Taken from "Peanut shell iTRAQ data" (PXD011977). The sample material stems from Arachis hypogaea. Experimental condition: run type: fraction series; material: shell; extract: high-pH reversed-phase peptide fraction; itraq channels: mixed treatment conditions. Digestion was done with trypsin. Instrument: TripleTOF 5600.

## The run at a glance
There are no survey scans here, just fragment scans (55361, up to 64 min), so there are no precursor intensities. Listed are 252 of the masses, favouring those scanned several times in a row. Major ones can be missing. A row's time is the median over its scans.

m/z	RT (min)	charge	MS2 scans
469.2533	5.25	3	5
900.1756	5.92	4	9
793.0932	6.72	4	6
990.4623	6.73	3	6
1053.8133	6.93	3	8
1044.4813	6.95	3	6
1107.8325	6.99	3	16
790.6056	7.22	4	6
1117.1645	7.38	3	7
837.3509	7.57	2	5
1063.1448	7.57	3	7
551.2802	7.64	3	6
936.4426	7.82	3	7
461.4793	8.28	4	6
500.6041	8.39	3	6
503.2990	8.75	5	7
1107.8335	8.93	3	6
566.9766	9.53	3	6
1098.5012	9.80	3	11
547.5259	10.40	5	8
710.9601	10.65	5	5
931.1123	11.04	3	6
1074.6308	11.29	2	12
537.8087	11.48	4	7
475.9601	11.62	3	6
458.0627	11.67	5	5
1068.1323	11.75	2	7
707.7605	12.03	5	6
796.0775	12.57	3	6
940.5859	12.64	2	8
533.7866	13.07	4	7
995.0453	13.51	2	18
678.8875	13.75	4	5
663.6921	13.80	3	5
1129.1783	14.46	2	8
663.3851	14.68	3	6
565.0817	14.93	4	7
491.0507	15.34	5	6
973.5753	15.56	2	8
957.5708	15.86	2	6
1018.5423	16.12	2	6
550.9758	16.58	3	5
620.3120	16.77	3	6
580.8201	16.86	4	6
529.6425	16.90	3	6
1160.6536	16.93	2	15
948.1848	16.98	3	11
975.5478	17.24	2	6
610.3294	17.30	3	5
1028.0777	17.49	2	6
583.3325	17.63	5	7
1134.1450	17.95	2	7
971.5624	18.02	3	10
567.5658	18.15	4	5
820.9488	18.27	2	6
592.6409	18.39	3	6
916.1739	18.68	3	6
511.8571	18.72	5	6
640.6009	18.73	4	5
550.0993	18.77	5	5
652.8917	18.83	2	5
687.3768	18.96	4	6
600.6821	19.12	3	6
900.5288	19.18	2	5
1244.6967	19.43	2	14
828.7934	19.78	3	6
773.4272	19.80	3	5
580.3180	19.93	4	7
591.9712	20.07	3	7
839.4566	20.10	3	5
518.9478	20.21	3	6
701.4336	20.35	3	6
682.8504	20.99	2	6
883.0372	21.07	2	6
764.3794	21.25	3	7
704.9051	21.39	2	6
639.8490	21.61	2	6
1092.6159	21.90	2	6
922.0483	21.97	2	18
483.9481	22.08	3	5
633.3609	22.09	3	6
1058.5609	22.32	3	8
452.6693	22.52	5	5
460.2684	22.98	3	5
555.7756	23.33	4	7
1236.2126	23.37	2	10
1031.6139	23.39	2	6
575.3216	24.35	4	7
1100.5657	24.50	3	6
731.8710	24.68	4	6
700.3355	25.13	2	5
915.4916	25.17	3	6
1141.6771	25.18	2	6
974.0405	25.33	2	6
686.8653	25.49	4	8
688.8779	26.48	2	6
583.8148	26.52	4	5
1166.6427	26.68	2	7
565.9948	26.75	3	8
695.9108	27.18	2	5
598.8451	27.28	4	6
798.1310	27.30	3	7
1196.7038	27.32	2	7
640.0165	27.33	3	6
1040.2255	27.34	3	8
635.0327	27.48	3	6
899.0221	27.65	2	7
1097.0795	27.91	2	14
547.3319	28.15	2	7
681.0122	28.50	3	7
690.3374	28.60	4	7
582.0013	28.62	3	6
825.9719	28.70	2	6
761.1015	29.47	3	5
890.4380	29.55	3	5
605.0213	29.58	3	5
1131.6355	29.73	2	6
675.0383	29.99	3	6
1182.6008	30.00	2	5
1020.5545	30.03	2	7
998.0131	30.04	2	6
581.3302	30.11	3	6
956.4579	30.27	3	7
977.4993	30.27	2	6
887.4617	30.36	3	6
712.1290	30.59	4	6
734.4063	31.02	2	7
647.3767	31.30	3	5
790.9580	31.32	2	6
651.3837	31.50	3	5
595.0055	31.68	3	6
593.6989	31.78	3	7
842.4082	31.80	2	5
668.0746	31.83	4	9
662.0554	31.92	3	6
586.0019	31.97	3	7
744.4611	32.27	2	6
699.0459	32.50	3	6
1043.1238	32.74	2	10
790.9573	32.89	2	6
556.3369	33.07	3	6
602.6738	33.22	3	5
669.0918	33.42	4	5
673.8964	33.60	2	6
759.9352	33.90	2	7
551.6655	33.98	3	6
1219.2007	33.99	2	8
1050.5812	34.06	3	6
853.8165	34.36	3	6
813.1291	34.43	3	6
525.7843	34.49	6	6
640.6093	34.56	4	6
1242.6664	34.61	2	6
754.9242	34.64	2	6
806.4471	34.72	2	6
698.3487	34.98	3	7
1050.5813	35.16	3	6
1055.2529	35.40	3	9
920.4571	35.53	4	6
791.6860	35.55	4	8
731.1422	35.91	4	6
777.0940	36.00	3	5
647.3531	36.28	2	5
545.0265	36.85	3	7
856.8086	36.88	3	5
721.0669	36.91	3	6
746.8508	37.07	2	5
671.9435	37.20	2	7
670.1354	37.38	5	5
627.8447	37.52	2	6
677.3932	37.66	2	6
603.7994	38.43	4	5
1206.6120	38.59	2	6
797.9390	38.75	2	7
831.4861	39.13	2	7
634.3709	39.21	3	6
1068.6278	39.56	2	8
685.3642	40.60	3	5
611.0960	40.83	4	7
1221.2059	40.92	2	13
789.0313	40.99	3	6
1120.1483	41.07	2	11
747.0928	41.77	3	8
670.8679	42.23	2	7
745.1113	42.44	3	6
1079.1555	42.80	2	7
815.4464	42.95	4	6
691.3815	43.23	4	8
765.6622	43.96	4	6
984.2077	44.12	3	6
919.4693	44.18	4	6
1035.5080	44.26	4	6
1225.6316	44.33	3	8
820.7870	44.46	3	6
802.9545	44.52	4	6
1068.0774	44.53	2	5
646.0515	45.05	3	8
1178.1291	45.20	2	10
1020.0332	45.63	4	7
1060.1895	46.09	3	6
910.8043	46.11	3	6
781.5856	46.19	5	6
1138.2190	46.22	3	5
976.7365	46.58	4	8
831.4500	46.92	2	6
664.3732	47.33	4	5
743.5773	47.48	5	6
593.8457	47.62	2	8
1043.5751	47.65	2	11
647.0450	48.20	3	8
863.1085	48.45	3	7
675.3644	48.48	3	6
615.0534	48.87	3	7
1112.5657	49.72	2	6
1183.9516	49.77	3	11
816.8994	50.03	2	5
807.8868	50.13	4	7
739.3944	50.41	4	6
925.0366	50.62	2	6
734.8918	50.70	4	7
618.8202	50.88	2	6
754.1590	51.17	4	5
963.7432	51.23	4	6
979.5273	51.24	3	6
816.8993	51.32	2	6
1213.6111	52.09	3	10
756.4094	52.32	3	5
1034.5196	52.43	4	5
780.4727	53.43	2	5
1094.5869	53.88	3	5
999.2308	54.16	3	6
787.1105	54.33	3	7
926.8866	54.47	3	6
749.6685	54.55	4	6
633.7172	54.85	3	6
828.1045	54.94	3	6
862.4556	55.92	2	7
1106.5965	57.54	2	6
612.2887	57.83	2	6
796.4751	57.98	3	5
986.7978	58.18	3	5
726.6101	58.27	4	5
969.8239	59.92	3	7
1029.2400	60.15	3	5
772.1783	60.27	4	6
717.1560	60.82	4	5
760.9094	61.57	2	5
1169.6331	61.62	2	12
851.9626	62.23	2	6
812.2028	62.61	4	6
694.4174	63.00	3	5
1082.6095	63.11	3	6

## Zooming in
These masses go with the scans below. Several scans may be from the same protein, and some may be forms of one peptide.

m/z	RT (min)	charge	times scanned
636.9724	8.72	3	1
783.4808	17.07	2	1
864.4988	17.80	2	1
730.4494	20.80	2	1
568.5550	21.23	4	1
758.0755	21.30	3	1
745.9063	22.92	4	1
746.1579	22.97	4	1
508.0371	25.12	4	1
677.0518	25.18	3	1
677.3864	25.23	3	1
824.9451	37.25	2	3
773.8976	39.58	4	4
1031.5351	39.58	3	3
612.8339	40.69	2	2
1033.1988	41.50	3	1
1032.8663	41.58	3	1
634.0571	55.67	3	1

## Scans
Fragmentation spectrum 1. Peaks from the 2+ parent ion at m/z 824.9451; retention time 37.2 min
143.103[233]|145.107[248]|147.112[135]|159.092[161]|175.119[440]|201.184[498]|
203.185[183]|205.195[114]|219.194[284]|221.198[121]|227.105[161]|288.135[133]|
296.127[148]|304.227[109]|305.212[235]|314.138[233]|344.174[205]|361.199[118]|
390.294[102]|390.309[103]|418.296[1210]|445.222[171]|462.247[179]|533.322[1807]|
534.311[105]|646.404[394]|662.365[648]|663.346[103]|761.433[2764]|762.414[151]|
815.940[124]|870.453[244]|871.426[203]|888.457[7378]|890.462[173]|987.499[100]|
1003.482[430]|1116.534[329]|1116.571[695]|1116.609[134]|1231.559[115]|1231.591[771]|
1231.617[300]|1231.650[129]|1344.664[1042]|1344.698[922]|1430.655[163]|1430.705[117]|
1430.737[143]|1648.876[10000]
Possible identities:
* (+304.21)-LDIDPESITWR - near certain, 99%
Protein: Formate--tetrahydrofolate ligase (Ahy_A09g041768, A0A445BDW2)
Labelled peaks: imm. W 159.092, y1 175.119, internal-TW 288.135, intact tag 305.212, y2-NH3 344.174, y2 361.199, b1 418.296, y3-NH3 445.222, y3 462.247, b2 533.322, b3 646.404, y5 662.365, b4 761.433, parent-H2O²⁺ 815.940, y7-H2O 870.453, y7-NH3 871.426, y7 888.457, y8 1003.482, y9 1116.571, y10 1231.591, parent 1648.876

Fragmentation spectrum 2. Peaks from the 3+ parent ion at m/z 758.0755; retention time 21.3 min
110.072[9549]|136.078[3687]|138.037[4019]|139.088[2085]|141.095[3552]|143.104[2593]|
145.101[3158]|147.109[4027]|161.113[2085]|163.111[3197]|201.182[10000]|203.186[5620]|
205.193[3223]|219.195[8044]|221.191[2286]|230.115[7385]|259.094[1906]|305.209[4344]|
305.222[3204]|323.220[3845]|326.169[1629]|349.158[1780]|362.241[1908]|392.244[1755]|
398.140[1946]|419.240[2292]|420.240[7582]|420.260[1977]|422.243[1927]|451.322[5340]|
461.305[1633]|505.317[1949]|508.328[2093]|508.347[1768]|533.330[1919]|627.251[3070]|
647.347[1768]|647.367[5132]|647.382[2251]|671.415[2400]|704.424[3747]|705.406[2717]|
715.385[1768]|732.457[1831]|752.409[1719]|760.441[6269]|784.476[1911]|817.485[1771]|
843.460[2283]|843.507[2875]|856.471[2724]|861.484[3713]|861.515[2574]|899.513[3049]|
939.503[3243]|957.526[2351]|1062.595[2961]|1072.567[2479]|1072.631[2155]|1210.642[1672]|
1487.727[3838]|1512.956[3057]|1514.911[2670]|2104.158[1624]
Possible identities:
* (+304.21)-DLNLTPNHYDLYGK(+304.21) with an M+1 precursor - likely, 65%
* (+304.21)-DLNLTPN(+0.98)HYDLYGK(+304.21) - long shot, 35%
Protein: a variant or close relative of Formate--tetrahydrofolate ligase (Ahy_A09g041768, A0A445BDW2)
Labelled peaks (best match): imm. H 110.072, imm. Y 136.078, a1 392.244, b1 420.240, y1 451.322, y2 508.347, b2 533.330, internal-PNHYD 627.251, b3 647.367, y3 671.415, a4 732.457, b4 760.441, y4 784.476, b5 861.484, y5 899.513, y6 1062.595, b10 1487.727

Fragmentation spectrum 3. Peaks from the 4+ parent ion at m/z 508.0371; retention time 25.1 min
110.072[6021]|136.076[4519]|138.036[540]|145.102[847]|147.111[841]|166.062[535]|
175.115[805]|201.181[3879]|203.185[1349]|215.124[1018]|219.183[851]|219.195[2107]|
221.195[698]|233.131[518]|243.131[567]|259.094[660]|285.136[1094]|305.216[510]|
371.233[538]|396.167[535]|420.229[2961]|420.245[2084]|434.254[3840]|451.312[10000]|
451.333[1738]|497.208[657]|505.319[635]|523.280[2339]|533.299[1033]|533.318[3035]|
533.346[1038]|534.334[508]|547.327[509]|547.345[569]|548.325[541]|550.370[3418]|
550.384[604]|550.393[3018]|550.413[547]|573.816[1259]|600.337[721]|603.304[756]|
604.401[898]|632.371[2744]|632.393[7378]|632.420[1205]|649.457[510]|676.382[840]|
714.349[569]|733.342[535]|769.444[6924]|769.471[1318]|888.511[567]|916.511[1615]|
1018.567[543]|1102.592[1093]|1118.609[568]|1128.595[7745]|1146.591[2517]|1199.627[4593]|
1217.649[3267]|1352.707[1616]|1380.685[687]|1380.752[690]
Possible identities:
* (+304.21)-DLVHFETAYVVK(+304.21) - near certain, 99%
Protein: Protein arginine N-methyltransferase (Ahy_B08g089626, A0A444XYC2)
Labelled peaks: imm. H 110.072, imm. Y 136.076, b1 420.245, y1 451.312, a2 505.319, b6²⁺ 523.280, b2 533.318, y2-NH3 533.346, y7-H2O²⁺ 548.325, y2 550.384, b7²⁺ 573.816, a3 604.401, b3 632.393, y3-NH3 632.420, y3 649.457, b4 769.444, a5 888.511, b5 916.511, a7 1118.609, b7-H2O 1128.595, b7 1146.591, b8-H2O 1199.627, b8 1217.649, a9 1352.707, b9 1380.685, y9-NH3 1380.752

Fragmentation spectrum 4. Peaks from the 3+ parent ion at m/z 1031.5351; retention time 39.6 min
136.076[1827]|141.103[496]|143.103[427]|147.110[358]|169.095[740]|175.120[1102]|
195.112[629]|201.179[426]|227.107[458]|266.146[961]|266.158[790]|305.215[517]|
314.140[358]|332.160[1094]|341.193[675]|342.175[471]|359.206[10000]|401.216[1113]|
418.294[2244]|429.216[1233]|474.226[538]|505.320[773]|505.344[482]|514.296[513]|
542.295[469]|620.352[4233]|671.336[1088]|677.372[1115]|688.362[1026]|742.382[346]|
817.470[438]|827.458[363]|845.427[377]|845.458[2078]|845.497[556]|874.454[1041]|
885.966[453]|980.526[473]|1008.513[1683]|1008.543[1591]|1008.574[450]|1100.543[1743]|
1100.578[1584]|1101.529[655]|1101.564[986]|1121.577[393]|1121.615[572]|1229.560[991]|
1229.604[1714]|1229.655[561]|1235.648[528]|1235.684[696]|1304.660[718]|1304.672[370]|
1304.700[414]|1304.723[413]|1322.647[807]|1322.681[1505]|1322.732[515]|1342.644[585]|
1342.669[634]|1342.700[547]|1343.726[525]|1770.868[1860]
Possible identities:
* (+304.21)-LSN(+0.98)GPAYLNSPPAYIEPESVTLDPSR - near certain, 99%
Protein: a variant or close relative of Delta-1-pyrroline-5-carboxylate synthase (Ahy_A04g019607, A0A445DGC5)
Labelled peaks: imm. Y 136.076, internal-PA-CO 141.103, internal-PA 169.095, y1 175.120, internal-PP 195.112, internal-PPA 266.146, internal-PAY 332.160, y3-H2O 341.193, y3-NH3 342.175, y3 359.206, b1 418.294, y8-NH3²⁺ 429.216, y4 474.226, b2 505.320, internal-PPAYI 542.295, b3 620.352, y6-NH3 671.336, b4 677.372, y6 688.362, a6 817.470, b6-H2O 827.458, b6 845.458, y8 874.454, y16²⁺ 885.966, a7 980.526, b7 1008.543, y10 1100.543, b8 1121.615, y11 1229.604, b9 1235.648, b10-H2O 1304.672, b10 1322.681, y12 1342.700, y16 1770.868

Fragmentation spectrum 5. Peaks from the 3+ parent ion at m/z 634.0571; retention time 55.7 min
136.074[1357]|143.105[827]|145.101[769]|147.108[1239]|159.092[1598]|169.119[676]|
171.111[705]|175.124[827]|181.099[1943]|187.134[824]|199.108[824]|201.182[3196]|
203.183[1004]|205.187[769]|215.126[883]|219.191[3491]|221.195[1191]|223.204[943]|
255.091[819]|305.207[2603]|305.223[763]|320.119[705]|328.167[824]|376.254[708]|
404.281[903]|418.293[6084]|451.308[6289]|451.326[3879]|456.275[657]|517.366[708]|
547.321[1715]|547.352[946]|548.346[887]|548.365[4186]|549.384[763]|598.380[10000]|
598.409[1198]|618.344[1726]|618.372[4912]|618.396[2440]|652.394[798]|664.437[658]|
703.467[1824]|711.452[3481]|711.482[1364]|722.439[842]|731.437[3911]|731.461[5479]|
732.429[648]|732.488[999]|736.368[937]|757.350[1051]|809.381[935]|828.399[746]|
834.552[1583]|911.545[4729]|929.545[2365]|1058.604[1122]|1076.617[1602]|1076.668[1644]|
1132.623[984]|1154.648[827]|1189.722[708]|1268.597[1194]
Possible identities:
* (+304.21)-IEALPTFIIFK(+304.21) - near certain, 99%
Protein: Thioredoxin Y1 (Ahy_B09g099340, A0A444XTJ9)
Labelled peaks: b1 418.293, y1 451.326, y2 598.380, b3 618.372, y3 711.482, b4 731.461, b6-H2O 911.545, b6 929.545, b7-H2O 1058.604, b7 1076.617, b8 1189.722

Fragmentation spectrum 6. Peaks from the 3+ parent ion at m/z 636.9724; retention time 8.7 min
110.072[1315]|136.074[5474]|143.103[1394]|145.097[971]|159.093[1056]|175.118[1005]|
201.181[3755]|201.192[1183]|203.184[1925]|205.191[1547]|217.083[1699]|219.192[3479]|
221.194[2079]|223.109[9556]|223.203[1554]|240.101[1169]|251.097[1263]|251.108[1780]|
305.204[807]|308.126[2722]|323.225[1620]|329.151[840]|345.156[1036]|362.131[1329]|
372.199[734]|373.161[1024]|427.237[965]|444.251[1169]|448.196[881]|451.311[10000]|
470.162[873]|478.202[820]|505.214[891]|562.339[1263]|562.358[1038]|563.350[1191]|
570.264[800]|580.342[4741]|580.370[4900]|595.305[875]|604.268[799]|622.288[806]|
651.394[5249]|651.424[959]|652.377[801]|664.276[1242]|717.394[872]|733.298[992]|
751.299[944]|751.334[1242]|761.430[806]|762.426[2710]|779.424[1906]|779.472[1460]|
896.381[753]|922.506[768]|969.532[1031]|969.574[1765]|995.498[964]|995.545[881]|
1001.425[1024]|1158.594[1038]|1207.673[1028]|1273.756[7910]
Possible identities:
* SYGASGVEYSEQAEK(+304.21) - near certain, 99%
Protein: Formate--tetrahydrofolate ligase (Ahy_A09g041768, A0A445BDW2)
Labelled peaks: imm. Y 136.074, internal-SE 217.083, a2 223.109, b2 251.108, b3 308.126, internal-EQA 329.151, y1 451.311, b6-H2O 505.214, y2-H2O 562.358, y2 580.370, b7-H2O 604.268, b7 622.288, y3 651.394, b8 751.334, y4-NH3 762.426, y4 779.472, b9-H2O 896.381, y6 995.545, b10 1001.425, y7 1158.594

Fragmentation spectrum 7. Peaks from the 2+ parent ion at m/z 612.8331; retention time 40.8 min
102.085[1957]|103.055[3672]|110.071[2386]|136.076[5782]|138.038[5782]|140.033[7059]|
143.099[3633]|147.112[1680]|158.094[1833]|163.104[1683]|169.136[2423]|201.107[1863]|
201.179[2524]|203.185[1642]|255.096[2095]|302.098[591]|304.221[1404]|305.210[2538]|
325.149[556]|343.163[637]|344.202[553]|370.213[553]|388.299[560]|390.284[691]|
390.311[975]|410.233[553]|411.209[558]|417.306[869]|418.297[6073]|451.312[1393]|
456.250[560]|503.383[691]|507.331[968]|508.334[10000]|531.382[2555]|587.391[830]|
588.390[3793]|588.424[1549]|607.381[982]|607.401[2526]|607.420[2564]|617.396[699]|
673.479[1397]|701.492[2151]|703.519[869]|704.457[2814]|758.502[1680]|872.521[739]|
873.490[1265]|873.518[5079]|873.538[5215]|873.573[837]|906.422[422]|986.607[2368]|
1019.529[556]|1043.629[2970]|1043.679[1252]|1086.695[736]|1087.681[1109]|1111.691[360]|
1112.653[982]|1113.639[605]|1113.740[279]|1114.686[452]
Possible identities: unassigned

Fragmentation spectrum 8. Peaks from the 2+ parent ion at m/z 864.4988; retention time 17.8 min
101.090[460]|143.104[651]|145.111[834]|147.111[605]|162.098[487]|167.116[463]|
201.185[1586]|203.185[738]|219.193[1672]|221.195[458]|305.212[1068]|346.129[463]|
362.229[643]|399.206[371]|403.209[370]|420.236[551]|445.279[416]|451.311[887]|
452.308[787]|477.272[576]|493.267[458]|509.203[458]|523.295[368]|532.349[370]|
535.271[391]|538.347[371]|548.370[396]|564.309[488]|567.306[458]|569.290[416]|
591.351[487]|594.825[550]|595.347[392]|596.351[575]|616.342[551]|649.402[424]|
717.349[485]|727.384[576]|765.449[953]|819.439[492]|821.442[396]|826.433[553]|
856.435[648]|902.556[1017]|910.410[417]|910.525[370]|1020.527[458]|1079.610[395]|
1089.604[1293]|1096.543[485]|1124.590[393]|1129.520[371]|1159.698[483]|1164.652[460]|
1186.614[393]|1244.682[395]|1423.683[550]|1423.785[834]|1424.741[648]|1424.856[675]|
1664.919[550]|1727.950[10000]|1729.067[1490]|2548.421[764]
Possible identities:
* (+304.21)-GMAYVHGLGLIHR - very likely, 90%
Protein: non-specific serine/threonine protein kinase (Ahy_A05g023424, A0A444YZ58)
Labelled peaks: intact tag 305.212, b1 362.229, b2 493.267, y4 538.347, b3 564.309, b8²⁺ 567.306, b4 727.384, b5 826.433, b7 1020.527, y10 1164.652, parent 1727.950

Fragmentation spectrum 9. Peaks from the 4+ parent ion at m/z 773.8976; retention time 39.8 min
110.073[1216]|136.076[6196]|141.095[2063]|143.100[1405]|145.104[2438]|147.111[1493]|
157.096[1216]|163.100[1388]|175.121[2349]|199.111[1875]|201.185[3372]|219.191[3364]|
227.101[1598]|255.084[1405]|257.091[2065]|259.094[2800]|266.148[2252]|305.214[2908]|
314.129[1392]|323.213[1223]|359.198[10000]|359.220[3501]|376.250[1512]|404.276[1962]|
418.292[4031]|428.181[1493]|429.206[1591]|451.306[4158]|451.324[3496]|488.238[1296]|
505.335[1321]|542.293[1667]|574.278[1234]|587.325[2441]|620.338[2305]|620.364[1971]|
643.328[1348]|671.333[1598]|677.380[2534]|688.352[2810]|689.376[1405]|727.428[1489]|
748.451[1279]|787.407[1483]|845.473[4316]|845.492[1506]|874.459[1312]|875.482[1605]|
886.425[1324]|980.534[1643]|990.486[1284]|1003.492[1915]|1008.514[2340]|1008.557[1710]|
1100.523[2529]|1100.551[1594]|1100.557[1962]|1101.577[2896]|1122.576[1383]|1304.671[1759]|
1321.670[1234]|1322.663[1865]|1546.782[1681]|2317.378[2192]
The same neutral mass as scan 4, in a different charge state and at about the same time. The peaks in common include scan 4's b3, b4, b6, y1, y3, y6, y8 and y10.
Possible identities:
* (+304.21)-LSN(+0.98)GPAYLNSPPAYIEPESVTLDPSR - near certain, 98%
Protein: a variant or close relative of Delta-1-pyrroline-5-carboxylate synthase (Ahy_A04g019607, A0A445DGC5)
Labelled peaks: imm. Y 136.076, y1 175.121, internal-PPA 266.148, intact tag 305.214, y3 359.198, b1 418.292, b2 505.335, internal-PPAYI 542.293, y5 587.325, b3 620.364, y6-NH3 671.333, b4 677.380, y6 688.352, b6 845.473, y8 874.459, a7 980.534, y9 1003.492, b7 1008.514, y10 1100.557, b10-H2O 1304.671, parent²⁺ 1546.782

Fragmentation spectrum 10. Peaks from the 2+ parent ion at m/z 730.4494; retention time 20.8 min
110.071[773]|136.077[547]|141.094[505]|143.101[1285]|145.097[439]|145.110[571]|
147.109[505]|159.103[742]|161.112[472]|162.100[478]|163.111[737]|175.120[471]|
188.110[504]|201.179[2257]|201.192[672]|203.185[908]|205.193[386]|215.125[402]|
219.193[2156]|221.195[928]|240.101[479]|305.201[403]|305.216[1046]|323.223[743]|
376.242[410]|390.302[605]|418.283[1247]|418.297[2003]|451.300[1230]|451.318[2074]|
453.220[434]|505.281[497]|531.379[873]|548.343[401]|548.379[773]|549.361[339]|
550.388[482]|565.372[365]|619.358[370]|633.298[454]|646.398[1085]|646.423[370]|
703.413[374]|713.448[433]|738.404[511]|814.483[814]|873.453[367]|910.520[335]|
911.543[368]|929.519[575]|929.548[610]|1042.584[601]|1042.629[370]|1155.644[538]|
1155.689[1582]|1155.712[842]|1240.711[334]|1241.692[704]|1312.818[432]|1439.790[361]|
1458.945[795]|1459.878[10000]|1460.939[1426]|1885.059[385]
Possible identities:
* (+304.21)-LIDTYVK(+304.21) - near certain, 98%
Protein: Delta-1-pyrroline-5-carboxylate synthase (Ahy_A04g019607, A0A445DGC5)
Labelled peaks: imm. Y 136.077, a1 390.302, b1 418.297, y1 451.318, b2 531.379, y2 550.388, b3 646.398, y3 713.448, y4 814.483, b5 910.520, y5 929.519, y6 1042.629

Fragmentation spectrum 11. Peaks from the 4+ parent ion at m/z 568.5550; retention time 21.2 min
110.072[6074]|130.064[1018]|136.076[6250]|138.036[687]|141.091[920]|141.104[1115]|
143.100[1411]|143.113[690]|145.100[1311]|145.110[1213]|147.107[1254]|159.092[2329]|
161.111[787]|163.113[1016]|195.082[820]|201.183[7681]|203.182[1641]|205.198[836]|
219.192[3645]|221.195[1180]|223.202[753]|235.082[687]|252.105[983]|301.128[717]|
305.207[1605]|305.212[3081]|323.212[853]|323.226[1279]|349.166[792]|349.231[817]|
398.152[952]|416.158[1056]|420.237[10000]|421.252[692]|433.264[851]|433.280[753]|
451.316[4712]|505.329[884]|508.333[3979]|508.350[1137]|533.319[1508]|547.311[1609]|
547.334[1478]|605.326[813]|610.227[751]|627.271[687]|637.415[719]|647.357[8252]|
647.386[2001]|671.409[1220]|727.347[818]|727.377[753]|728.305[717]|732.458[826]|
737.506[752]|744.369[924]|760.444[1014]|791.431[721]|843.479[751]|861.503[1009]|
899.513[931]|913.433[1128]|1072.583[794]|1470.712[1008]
Possible identities:
* (+304.21)-DLNLTPNHYDLYGK(+304.21) - near certain, 99%
Protein: a variant or close relative of Formate--tetrahydrofolate ligase (Ahy_A09g041768, A0A445BDW2)
Labelled peaks: imm. H 110.072, imm. Y 136.076, internal-NH 252.105, internal-HY 301.128, intact tag 305.212, b1 420.237, y1 451.316, a2 505.329, y2 508.333, b2 533.319, b8²⁺ 605.326, b3 647.357, y3 671.409, b10²⁺ 744.369, b4 760.444, b5-H2O 843.479, b5 861.503, y5 899.513, b7 1072.583, b10-NH3 1470.712

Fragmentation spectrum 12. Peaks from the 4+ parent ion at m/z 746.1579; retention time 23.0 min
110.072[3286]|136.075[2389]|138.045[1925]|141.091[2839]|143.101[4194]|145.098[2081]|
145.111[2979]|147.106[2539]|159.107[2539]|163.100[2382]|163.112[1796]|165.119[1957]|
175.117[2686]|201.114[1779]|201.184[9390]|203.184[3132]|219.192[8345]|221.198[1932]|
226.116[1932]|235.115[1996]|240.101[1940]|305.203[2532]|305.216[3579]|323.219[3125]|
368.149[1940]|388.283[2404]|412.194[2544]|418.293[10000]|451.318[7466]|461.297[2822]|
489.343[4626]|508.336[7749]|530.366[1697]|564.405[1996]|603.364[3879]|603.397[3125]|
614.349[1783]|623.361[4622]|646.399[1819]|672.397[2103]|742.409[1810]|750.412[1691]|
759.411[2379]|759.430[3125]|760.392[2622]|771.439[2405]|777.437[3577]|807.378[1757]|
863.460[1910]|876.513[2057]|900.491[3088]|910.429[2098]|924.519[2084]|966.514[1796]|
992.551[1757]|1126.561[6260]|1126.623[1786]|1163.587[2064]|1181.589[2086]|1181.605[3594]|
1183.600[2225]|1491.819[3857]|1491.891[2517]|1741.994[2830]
Possible identities:
* (+304.21)-LANSSFSDLQK(+304.21)PQGEFDGK(+304.21) with an M+1 precursor - likely, 65%
* something else - long shot, 35%
Protein: Delta-1-pyrroline-5-carboxylate synthase (Ahy_A04g019607, A0A445DGC5), if the peptide is right
Labelled peaks: b1 418.293, y1 451.318, b2 489.343, y2 508.336, y3 623.361, b4-H2O 672.397, b5-H2O 759.430, b5 777.437, b6 924.519, b8 1126.561, y8-H2O 1163.587, y8 1181.605, y10 1741.994

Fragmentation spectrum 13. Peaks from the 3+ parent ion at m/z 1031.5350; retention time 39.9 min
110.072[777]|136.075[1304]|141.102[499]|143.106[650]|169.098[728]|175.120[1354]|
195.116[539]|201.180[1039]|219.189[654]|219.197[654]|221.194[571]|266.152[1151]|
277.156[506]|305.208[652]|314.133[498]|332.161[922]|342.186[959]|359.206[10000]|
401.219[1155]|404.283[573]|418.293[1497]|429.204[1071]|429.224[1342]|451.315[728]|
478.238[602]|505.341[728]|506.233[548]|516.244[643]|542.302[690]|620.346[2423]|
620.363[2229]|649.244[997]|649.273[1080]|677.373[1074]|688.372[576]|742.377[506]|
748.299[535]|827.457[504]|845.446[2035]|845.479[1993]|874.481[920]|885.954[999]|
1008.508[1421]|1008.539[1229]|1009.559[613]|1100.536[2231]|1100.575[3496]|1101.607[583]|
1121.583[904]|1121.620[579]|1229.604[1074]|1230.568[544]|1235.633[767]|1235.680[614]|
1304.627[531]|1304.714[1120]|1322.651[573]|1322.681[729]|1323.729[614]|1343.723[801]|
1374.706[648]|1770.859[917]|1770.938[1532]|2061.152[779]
Same precursor as scan 4 and at about the same time. Shared peaks include that scan's b8, b10, y1, y3, y6, y11, y16 and y16²⁺.
Possible identities:
* (+304.21)-LSN(+0.98)GPAYLNSPPAYIEPESVTLDPSR - near certain, 98%
Protein: a variant or close relative of Delta-1-pyrroline-5-carboxylate synthase (Ahy_A04g019607, A0A445DGC5)
Labelled peaks: imm. Y 136.075, internal-PA-CO 141.102, internal-PA 169.098, y1 175.120, internal-PP 195.116, internal-PPA 266.152, internal-YL 277.156, internal-PAY 332.161, y3 359.206, b1 418.293, y8-NH3²⁺ 429.224, b2 505.341, internal-PPAYI 542.302, b3 620.363, b4 677.373, y6 688.372, b6-H2O 827.457, b6 845.479, y8 874.481, y16²⁺ 885.954, b7 1008.539, y10 1100.575, b8 1121.620, y11 1229.604, b9 1235.680, b10 1322.681, y16 1770.859

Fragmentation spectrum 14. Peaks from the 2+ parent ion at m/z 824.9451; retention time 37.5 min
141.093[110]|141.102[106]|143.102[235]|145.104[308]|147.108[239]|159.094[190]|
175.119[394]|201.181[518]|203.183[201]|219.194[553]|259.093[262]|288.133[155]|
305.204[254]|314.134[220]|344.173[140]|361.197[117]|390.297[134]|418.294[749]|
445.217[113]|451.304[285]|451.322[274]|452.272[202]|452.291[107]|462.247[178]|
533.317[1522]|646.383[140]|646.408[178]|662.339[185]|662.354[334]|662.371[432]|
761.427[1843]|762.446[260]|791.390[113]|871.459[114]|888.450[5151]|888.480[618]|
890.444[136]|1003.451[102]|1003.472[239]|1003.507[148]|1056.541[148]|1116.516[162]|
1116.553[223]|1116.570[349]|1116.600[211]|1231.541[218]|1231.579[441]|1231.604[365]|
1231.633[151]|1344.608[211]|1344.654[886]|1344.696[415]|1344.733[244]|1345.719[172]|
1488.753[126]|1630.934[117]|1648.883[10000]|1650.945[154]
The same precursor as scan 1 and at about the same time. The peaks in common include scan 1's y1, y2, y3, y5, y7, y8, y9 and y10.
Possible identities:
* (+304.21)-LDIDPESITWR - near certain, 99%
Protein: Formate--tetrahydrofolate ligase (Ahy_A09g041768, A0A445BDW2)
Labelled peaks: imm. W 159.094, y1 175.119, internal-PES 314.134, y2-NH3 344.173, y2 361.197, a1 390.297, b1 418.294, y3-NH3 445.217, y3 462.247, b2 533.317, b3 646.408, y5 662.354, b4 761.427, y6 791.390, y7 888.450, y8 1003.472, b7-H2O 1056.541, y9 1116.570, y10 1231.604, parent 1648.883

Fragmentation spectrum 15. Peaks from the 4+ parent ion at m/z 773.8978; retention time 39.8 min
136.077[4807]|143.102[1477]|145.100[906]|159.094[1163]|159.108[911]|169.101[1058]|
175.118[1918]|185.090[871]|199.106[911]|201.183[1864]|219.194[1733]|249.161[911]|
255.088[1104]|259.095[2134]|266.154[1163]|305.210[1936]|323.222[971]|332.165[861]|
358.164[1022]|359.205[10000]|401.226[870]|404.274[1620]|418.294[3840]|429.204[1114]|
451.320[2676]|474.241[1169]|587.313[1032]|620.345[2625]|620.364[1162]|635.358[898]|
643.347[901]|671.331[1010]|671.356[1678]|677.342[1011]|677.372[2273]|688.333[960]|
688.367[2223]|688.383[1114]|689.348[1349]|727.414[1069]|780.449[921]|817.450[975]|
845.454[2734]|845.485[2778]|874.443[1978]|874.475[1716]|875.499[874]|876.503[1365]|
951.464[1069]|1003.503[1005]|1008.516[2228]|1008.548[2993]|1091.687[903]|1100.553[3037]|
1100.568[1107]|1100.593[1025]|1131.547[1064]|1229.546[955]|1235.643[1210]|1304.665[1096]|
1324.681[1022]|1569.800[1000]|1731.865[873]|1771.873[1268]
Same precursor as scan 9 and at about the same time. The peaks in common include scan 9's b7, y1, y3, y5, y6, y8, y9 and y10.
Possible identities:
* (+304.21)-LSN(+0.98)GPAYLNSPPAYIEPESVTLDPSR - near certain, 98%
Protein: a variant or close relative of Delta-1-pyrroline-5-carboxylate synthase (Ahy_A04g019607, A0A445DGC5)
Labelled peaks: imm. Y 136.077, y1 175.118, internal-SP 185.090, intact tag 305.210, y3 359.205, b1 418.294, y5 587.313, b3 620.364, y6-NH3 671.331, b4 677.372, y6 688.367, b6 845.454, y8 874.475, y9 1003.503, b7 1008.516, y10 1100.553, b9 1235.643, b10-H2O 1304.665, y12-H2O 1324.681, b13-H2O 1569.800

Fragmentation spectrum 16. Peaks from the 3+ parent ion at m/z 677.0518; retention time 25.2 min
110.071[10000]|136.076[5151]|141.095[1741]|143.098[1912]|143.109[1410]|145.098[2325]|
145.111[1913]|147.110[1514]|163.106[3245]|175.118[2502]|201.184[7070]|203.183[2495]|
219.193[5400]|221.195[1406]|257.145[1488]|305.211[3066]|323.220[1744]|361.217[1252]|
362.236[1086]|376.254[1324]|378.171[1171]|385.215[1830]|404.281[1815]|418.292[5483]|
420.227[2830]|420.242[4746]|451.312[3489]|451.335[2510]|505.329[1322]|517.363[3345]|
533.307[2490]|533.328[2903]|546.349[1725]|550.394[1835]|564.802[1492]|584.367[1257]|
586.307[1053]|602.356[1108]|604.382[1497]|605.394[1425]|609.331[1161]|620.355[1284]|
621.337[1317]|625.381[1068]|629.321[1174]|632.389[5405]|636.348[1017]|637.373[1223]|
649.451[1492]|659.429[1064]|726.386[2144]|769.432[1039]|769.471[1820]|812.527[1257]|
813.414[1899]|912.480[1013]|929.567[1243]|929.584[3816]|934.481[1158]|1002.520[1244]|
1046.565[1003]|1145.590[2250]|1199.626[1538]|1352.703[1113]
Same neutral mass as scan 3, in a different charge state and at about the same time. The peaks in common include that scan's b1, b2, b3, y1, y2 and y3.
Possible identities:
* (+304.21)-DLVHFETAYVVK(+304.21) - near certain, 99%
Protein: Protein arginine N-methyltransferase (Ahy_B08g089626, A0A444XYC2)
Labelled peaks: imm. H 110.071, imm. Y 136.076, internal-FET 378.171, b1 420.242, y1 451.312, a2 505.329, b2 533.328, y2 550.394, b7-H2O²⁺ 564.802, b8²⁺ 609.331, b3 632.389, y3 649.451, y4 812.527, b8-H2O 1199.626

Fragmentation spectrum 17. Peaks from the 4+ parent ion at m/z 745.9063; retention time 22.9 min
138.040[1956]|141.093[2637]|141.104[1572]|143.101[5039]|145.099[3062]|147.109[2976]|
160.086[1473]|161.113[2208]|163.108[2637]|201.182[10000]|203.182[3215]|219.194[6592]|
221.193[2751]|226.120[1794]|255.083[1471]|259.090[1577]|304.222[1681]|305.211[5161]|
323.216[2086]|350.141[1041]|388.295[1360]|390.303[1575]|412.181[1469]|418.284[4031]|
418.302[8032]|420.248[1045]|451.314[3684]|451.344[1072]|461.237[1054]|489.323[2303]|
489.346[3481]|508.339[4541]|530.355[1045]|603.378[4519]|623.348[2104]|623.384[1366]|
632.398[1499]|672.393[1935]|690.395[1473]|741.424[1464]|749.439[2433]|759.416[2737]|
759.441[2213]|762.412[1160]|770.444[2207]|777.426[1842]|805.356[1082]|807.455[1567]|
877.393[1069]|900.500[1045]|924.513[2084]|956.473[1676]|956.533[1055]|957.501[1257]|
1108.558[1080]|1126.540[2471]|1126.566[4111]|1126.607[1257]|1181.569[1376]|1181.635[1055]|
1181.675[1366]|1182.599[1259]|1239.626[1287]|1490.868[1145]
Possible identities:
* (+304.21)-LANSSFSDLQK(+304.21)PQGEFDGK(+304.21) - near certain, 99%
Protein: Delta-1-pyrroline-5-carboxylate synthase (Ahy_A04g019607, A0A445DGC5)
Labelled peaks: intact tag 305.211, a1 390.303, internal-PQGE 412.181, b1 418.302, y1 451.314, y2 508.339, b3 603.378, b4-H2O 672.393, b4 690.395, a5 749.439, b5-H2O 759.441, y4 770.444, b5 777.426, y9²⁺ 807.455, b11²⁺ 900.500, b6 924.513, b8-H2O 1108.558, b8 1126.566

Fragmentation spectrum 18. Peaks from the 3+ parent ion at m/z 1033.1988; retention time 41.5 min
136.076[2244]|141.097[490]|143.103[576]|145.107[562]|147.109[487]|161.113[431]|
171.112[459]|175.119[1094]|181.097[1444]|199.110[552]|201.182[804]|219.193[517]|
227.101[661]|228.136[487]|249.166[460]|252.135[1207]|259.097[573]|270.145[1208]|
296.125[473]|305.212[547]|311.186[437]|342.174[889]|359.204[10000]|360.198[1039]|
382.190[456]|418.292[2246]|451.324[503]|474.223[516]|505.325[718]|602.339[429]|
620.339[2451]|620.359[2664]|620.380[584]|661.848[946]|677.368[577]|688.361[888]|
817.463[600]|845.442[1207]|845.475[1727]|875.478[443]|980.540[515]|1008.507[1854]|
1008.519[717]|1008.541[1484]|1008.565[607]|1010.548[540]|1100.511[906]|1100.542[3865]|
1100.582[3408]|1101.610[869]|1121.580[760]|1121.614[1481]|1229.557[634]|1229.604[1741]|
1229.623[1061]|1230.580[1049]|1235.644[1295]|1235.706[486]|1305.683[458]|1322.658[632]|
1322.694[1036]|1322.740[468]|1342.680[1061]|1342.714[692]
Possible identities:
* (+304.21)-LSN(+0.98)GPAYLNSPTAYIEPESVTLDPSR with an M+1 precursor - very likely, 90%
Protein: Delta-1-pyrroline-5-carboxylate synthase (Ahy_A04g019607, A0A445DGC5)
Labelled peaks: imm. Y 136.076, y1 175.119, internal-EP 227.101, internal-LN 228.136, internal-PTA-H2O 252.135, internal-PTA 270.145, intact tag 305.212, y3-NH3 342.174, y3 359.204, b1 418.292, y4 474.223, b2 505.325, b3-H2O 602.339, b3 620.359, b4 677.368, y6 688.361, b6 845.475, a7 980.540, b7 1008.541, y10 1100.542, b8 1121.614, y11 1229.604, y23-NH3²⁺ 1230.580, b9 1235.644, b10-NH3 1305.683, b10 1322.694, y12 1342.680

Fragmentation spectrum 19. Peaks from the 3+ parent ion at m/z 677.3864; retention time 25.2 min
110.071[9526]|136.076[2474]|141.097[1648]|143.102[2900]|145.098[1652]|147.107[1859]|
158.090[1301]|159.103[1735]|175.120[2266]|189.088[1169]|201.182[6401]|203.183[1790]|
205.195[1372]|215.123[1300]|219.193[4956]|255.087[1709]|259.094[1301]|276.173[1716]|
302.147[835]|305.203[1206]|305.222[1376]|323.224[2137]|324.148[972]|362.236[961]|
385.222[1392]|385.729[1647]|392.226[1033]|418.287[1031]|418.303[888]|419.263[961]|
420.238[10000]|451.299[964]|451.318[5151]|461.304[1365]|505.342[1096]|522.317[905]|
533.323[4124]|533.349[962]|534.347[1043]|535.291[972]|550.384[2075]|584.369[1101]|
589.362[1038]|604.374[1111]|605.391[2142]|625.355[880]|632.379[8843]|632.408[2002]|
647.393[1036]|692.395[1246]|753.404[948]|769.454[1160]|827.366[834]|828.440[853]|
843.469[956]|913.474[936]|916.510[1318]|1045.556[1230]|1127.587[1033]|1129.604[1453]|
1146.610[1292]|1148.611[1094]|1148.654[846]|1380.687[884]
Possible identities:
* (+304.21)-DLVHFETAYVVK(+304.21) with an M+1 precursor - near certain, 99%
Protein: Protein arginine N-methyltransferase (Ahy_B08g089626, A0A444XYC2)
Labelled peaks: imm. H 110.071, imm. Y 136.076, b4²⁺ 385.222, b1 420.238, y1 451.318, b2 533.323, y2 550.384, b4 769.454, b5 916.510, b6 1045.556, b7 1146.610, b9 1380.687

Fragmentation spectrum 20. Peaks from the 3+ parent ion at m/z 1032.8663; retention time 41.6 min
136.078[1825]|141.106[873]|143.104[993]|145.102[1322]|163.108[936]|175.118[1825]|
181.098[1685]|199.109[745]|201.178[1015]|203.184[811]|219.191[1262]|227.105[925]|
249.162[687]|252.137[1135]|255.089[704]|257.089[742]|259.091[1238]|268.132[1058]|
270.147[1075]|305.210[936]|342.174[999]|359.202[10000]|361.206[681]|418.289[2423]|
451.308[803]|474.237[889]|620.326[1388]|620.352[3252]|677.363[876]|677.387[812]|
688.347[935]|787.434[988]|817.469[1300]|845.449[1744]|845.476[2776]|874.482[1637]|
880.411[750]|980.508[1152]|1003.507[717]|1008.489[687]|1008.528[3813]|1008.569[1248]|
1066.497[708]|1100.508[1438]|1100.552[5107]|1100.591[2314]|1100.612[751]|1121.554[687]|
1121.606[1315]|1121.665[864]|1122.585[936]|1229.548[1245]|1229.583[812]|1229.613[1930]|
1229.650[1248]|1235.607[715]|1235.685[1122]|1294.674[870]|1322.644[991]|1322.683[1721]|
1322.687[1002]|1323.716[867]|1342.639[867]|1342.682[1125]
Possible identities:
* (+304.21)-LSN(+0.98)GPAYLNSPTAYIEPESVTLDPSR - near certain, 98%
Protein: Delta-1-pyrroline-5-carboxylate synthase (Ahy_A04g019607, A0A445DGC5)
Labelled peaks: imm. Y 136.078, y1 175.118, internal-PT-H2O 181.098, internal-PT 199.109, intact tag 305.210, y3-NH3 342.174, y3 359.202, b1 418.289, y4 474.237, b3 620.352, b4 677.387, y7 787.434, a6 817.469, b6 845.476, y9 1003.507, b7 1008.528, y10 1100.552, b8 1121.606, y11 1229.613, b10 1322.687, y12 1342.682

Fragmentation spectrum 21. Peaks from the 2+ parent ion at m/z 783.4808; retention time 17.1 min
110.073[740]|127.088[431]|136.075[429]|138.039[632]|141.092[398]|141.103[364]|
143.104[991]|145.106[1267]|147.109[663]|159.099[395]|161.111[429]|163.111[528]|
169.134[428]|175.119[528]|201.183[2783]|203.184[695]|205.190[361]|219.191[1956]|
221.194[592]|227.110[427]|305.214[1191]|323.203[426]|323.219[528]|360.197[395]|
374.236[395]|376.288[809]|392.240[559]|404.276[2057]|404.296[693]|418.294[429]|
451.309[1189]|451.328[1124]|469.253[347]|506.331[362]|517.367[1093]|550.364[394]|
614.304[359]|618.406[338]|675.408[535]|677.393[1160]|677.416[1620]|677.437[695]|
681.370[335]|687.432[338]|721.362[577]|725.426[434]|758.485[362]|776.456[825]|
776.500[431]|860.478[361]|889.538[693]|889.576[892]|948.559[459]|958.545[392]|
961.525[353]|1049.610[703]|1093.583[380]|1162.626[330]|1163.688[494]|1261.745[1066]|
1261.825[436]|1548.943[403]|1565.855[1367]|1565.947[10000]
Possible identities:
* (+304.21)-VITSAIPEK(+304.21) - toss-up, 55%
* something else - toss-up, 45%
Protein: Delta-1-pyrroline-5-carboxylate synthase (Ahy_A04g019607, A0A445DGC5), if the peptide is right
Labelled peaks: intact tag 305.214, a1 376.288, b1 404.276, y1 451.309, b2 517.367, b3 618.406, y3 677.416, b4-H2O 687.432, b5-H2O 758.485, b6 889.576, y6 948.559, y7 1049.610

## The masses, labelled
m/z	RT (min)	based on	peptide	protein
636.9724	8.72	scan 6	SYGASGVEYSEQAEK(+304.21)	Formate--tetrahydrofolate ligase (A0A445BDW2)
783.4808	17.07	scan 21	(+304.21)-VITSAIPEK(+304.21) (uncertain)	Delta-1-pyrroline-5-carboxylate synthase (A0A445DGC5), if the peptide is right
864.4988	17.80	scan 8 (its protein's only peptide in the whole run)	(+304.21)-GMAYVHGLGLIHR	non-specific serine/threonine protein kinase (A0A444YZ58) (rests on one peptide)
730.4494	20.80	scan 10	(+304.21)-LIDTYVK(+304.21)	Delta-1-pyrroline-5-carboxylate synthase (A0A445DGC5)
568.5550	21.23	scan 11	(+304.21)-DLNLTPNHYDLYGK(+304.21)	a variant or close relative of Formate--tetrahydrofolate ligase (A0A445BDW2)
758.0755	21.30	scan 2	(+304.21)-DLNLTPNHYDLYGK(+304.21) with an M+1 precursor (uncertain)	a variant or close relative of Formate--tetrahydrofolate ligase (A0A445BDW2)
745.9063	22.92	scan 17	(+304.21)-LANSSFSDLQK(+304.21)PQGEFDGK(+304.21)	Delta-1-pyrroline-5-carboxylate synthase (A0A445DGC5)
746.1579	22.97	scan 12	(+304.21)-LANSSFSDLQK(+304.21)PQGEFDGK(+304.21) with an M+1 precursor (uncertain)	Delta-1-pyrroline-5-carboxylate synthase (A0A445DGC5), if the peptide is right
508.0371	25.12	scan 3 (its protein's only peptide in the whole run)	(+304.21)-DLVHFETAYVVK(+304.21)	Protein arginine N-methyltransferase (A0A444XYC2) (rests on one peptide)
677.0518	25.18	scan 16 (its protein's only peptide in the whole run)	(+304.21)-DLVHFETAYVVK(+304.21)	Protein arginine N-methyltransferase (A0A444XYC2) (rests on one peptide)
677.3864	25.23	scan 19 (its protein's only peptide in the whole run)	(+304.21)-DLVHFETAYVVK(+304.21) with an M+1 precursor	Protein arginine N-methyltransferase (A0A444XYC2) (rests on one peptide)
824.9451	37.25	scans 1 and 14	(+304.21)-LDIDPESITWR	Formate--tetrahydrofolate ligase (A0A445BDW2)
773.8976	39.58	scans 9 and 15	(+304.21)-LSN(+0.98)GPAYLNSPPAYIEPESVTLDPSR	a variant or close relative of Delta-1-pyrroline-5-carboxylate synthase (A0A445DGC5)
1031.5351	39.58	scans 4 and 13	(+304.21)-LSN(+0.98)GPAYLNSPPAYIEPESVTLDPSR	a variant or close relative of Delta-1-pyrroline-5-carboxylate synthase (A0A445DGC5)
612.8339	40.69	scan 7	unlabelled	-
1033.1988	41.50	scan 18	(+304.21)-LSN(+0.98)GPAYLNSPTAYIEPESVTLDPSR with an M+1 precursor	Delta-1-pyrroline-5-carboxylate synthase (A0A445DGC5)
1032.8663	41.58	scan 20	(+304.21)-LSN(+0.98)GPAYLNSPTAYIEPESVTLDPSR	Delta-1-pyrroline-5-carboxylate synthase (A0A445DGC5)
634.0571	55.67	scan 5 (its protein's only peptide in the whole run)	(+304.21)-IEALPTFIIFK(+304.21)	Thioredoxin Y1 (A0A444XTJ9) (rests on one peptide)

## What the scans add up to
- Scans 1, 2, 6, 11 and 14: 3 peptides of Formate--tetrahydrofolate ligase (Ahy_A09g041768, A0A445BDW2) or of its close relatives.
- Scans 4, 9, 10, 13, 15, 17, 18 and 20: 4 peptides of Delta-1-pyrroline-5-carboxylate synthase (Ahy_A04g019607, A0A445DGC5) or of its close relatives. Scans 12 and 21 may belong here too.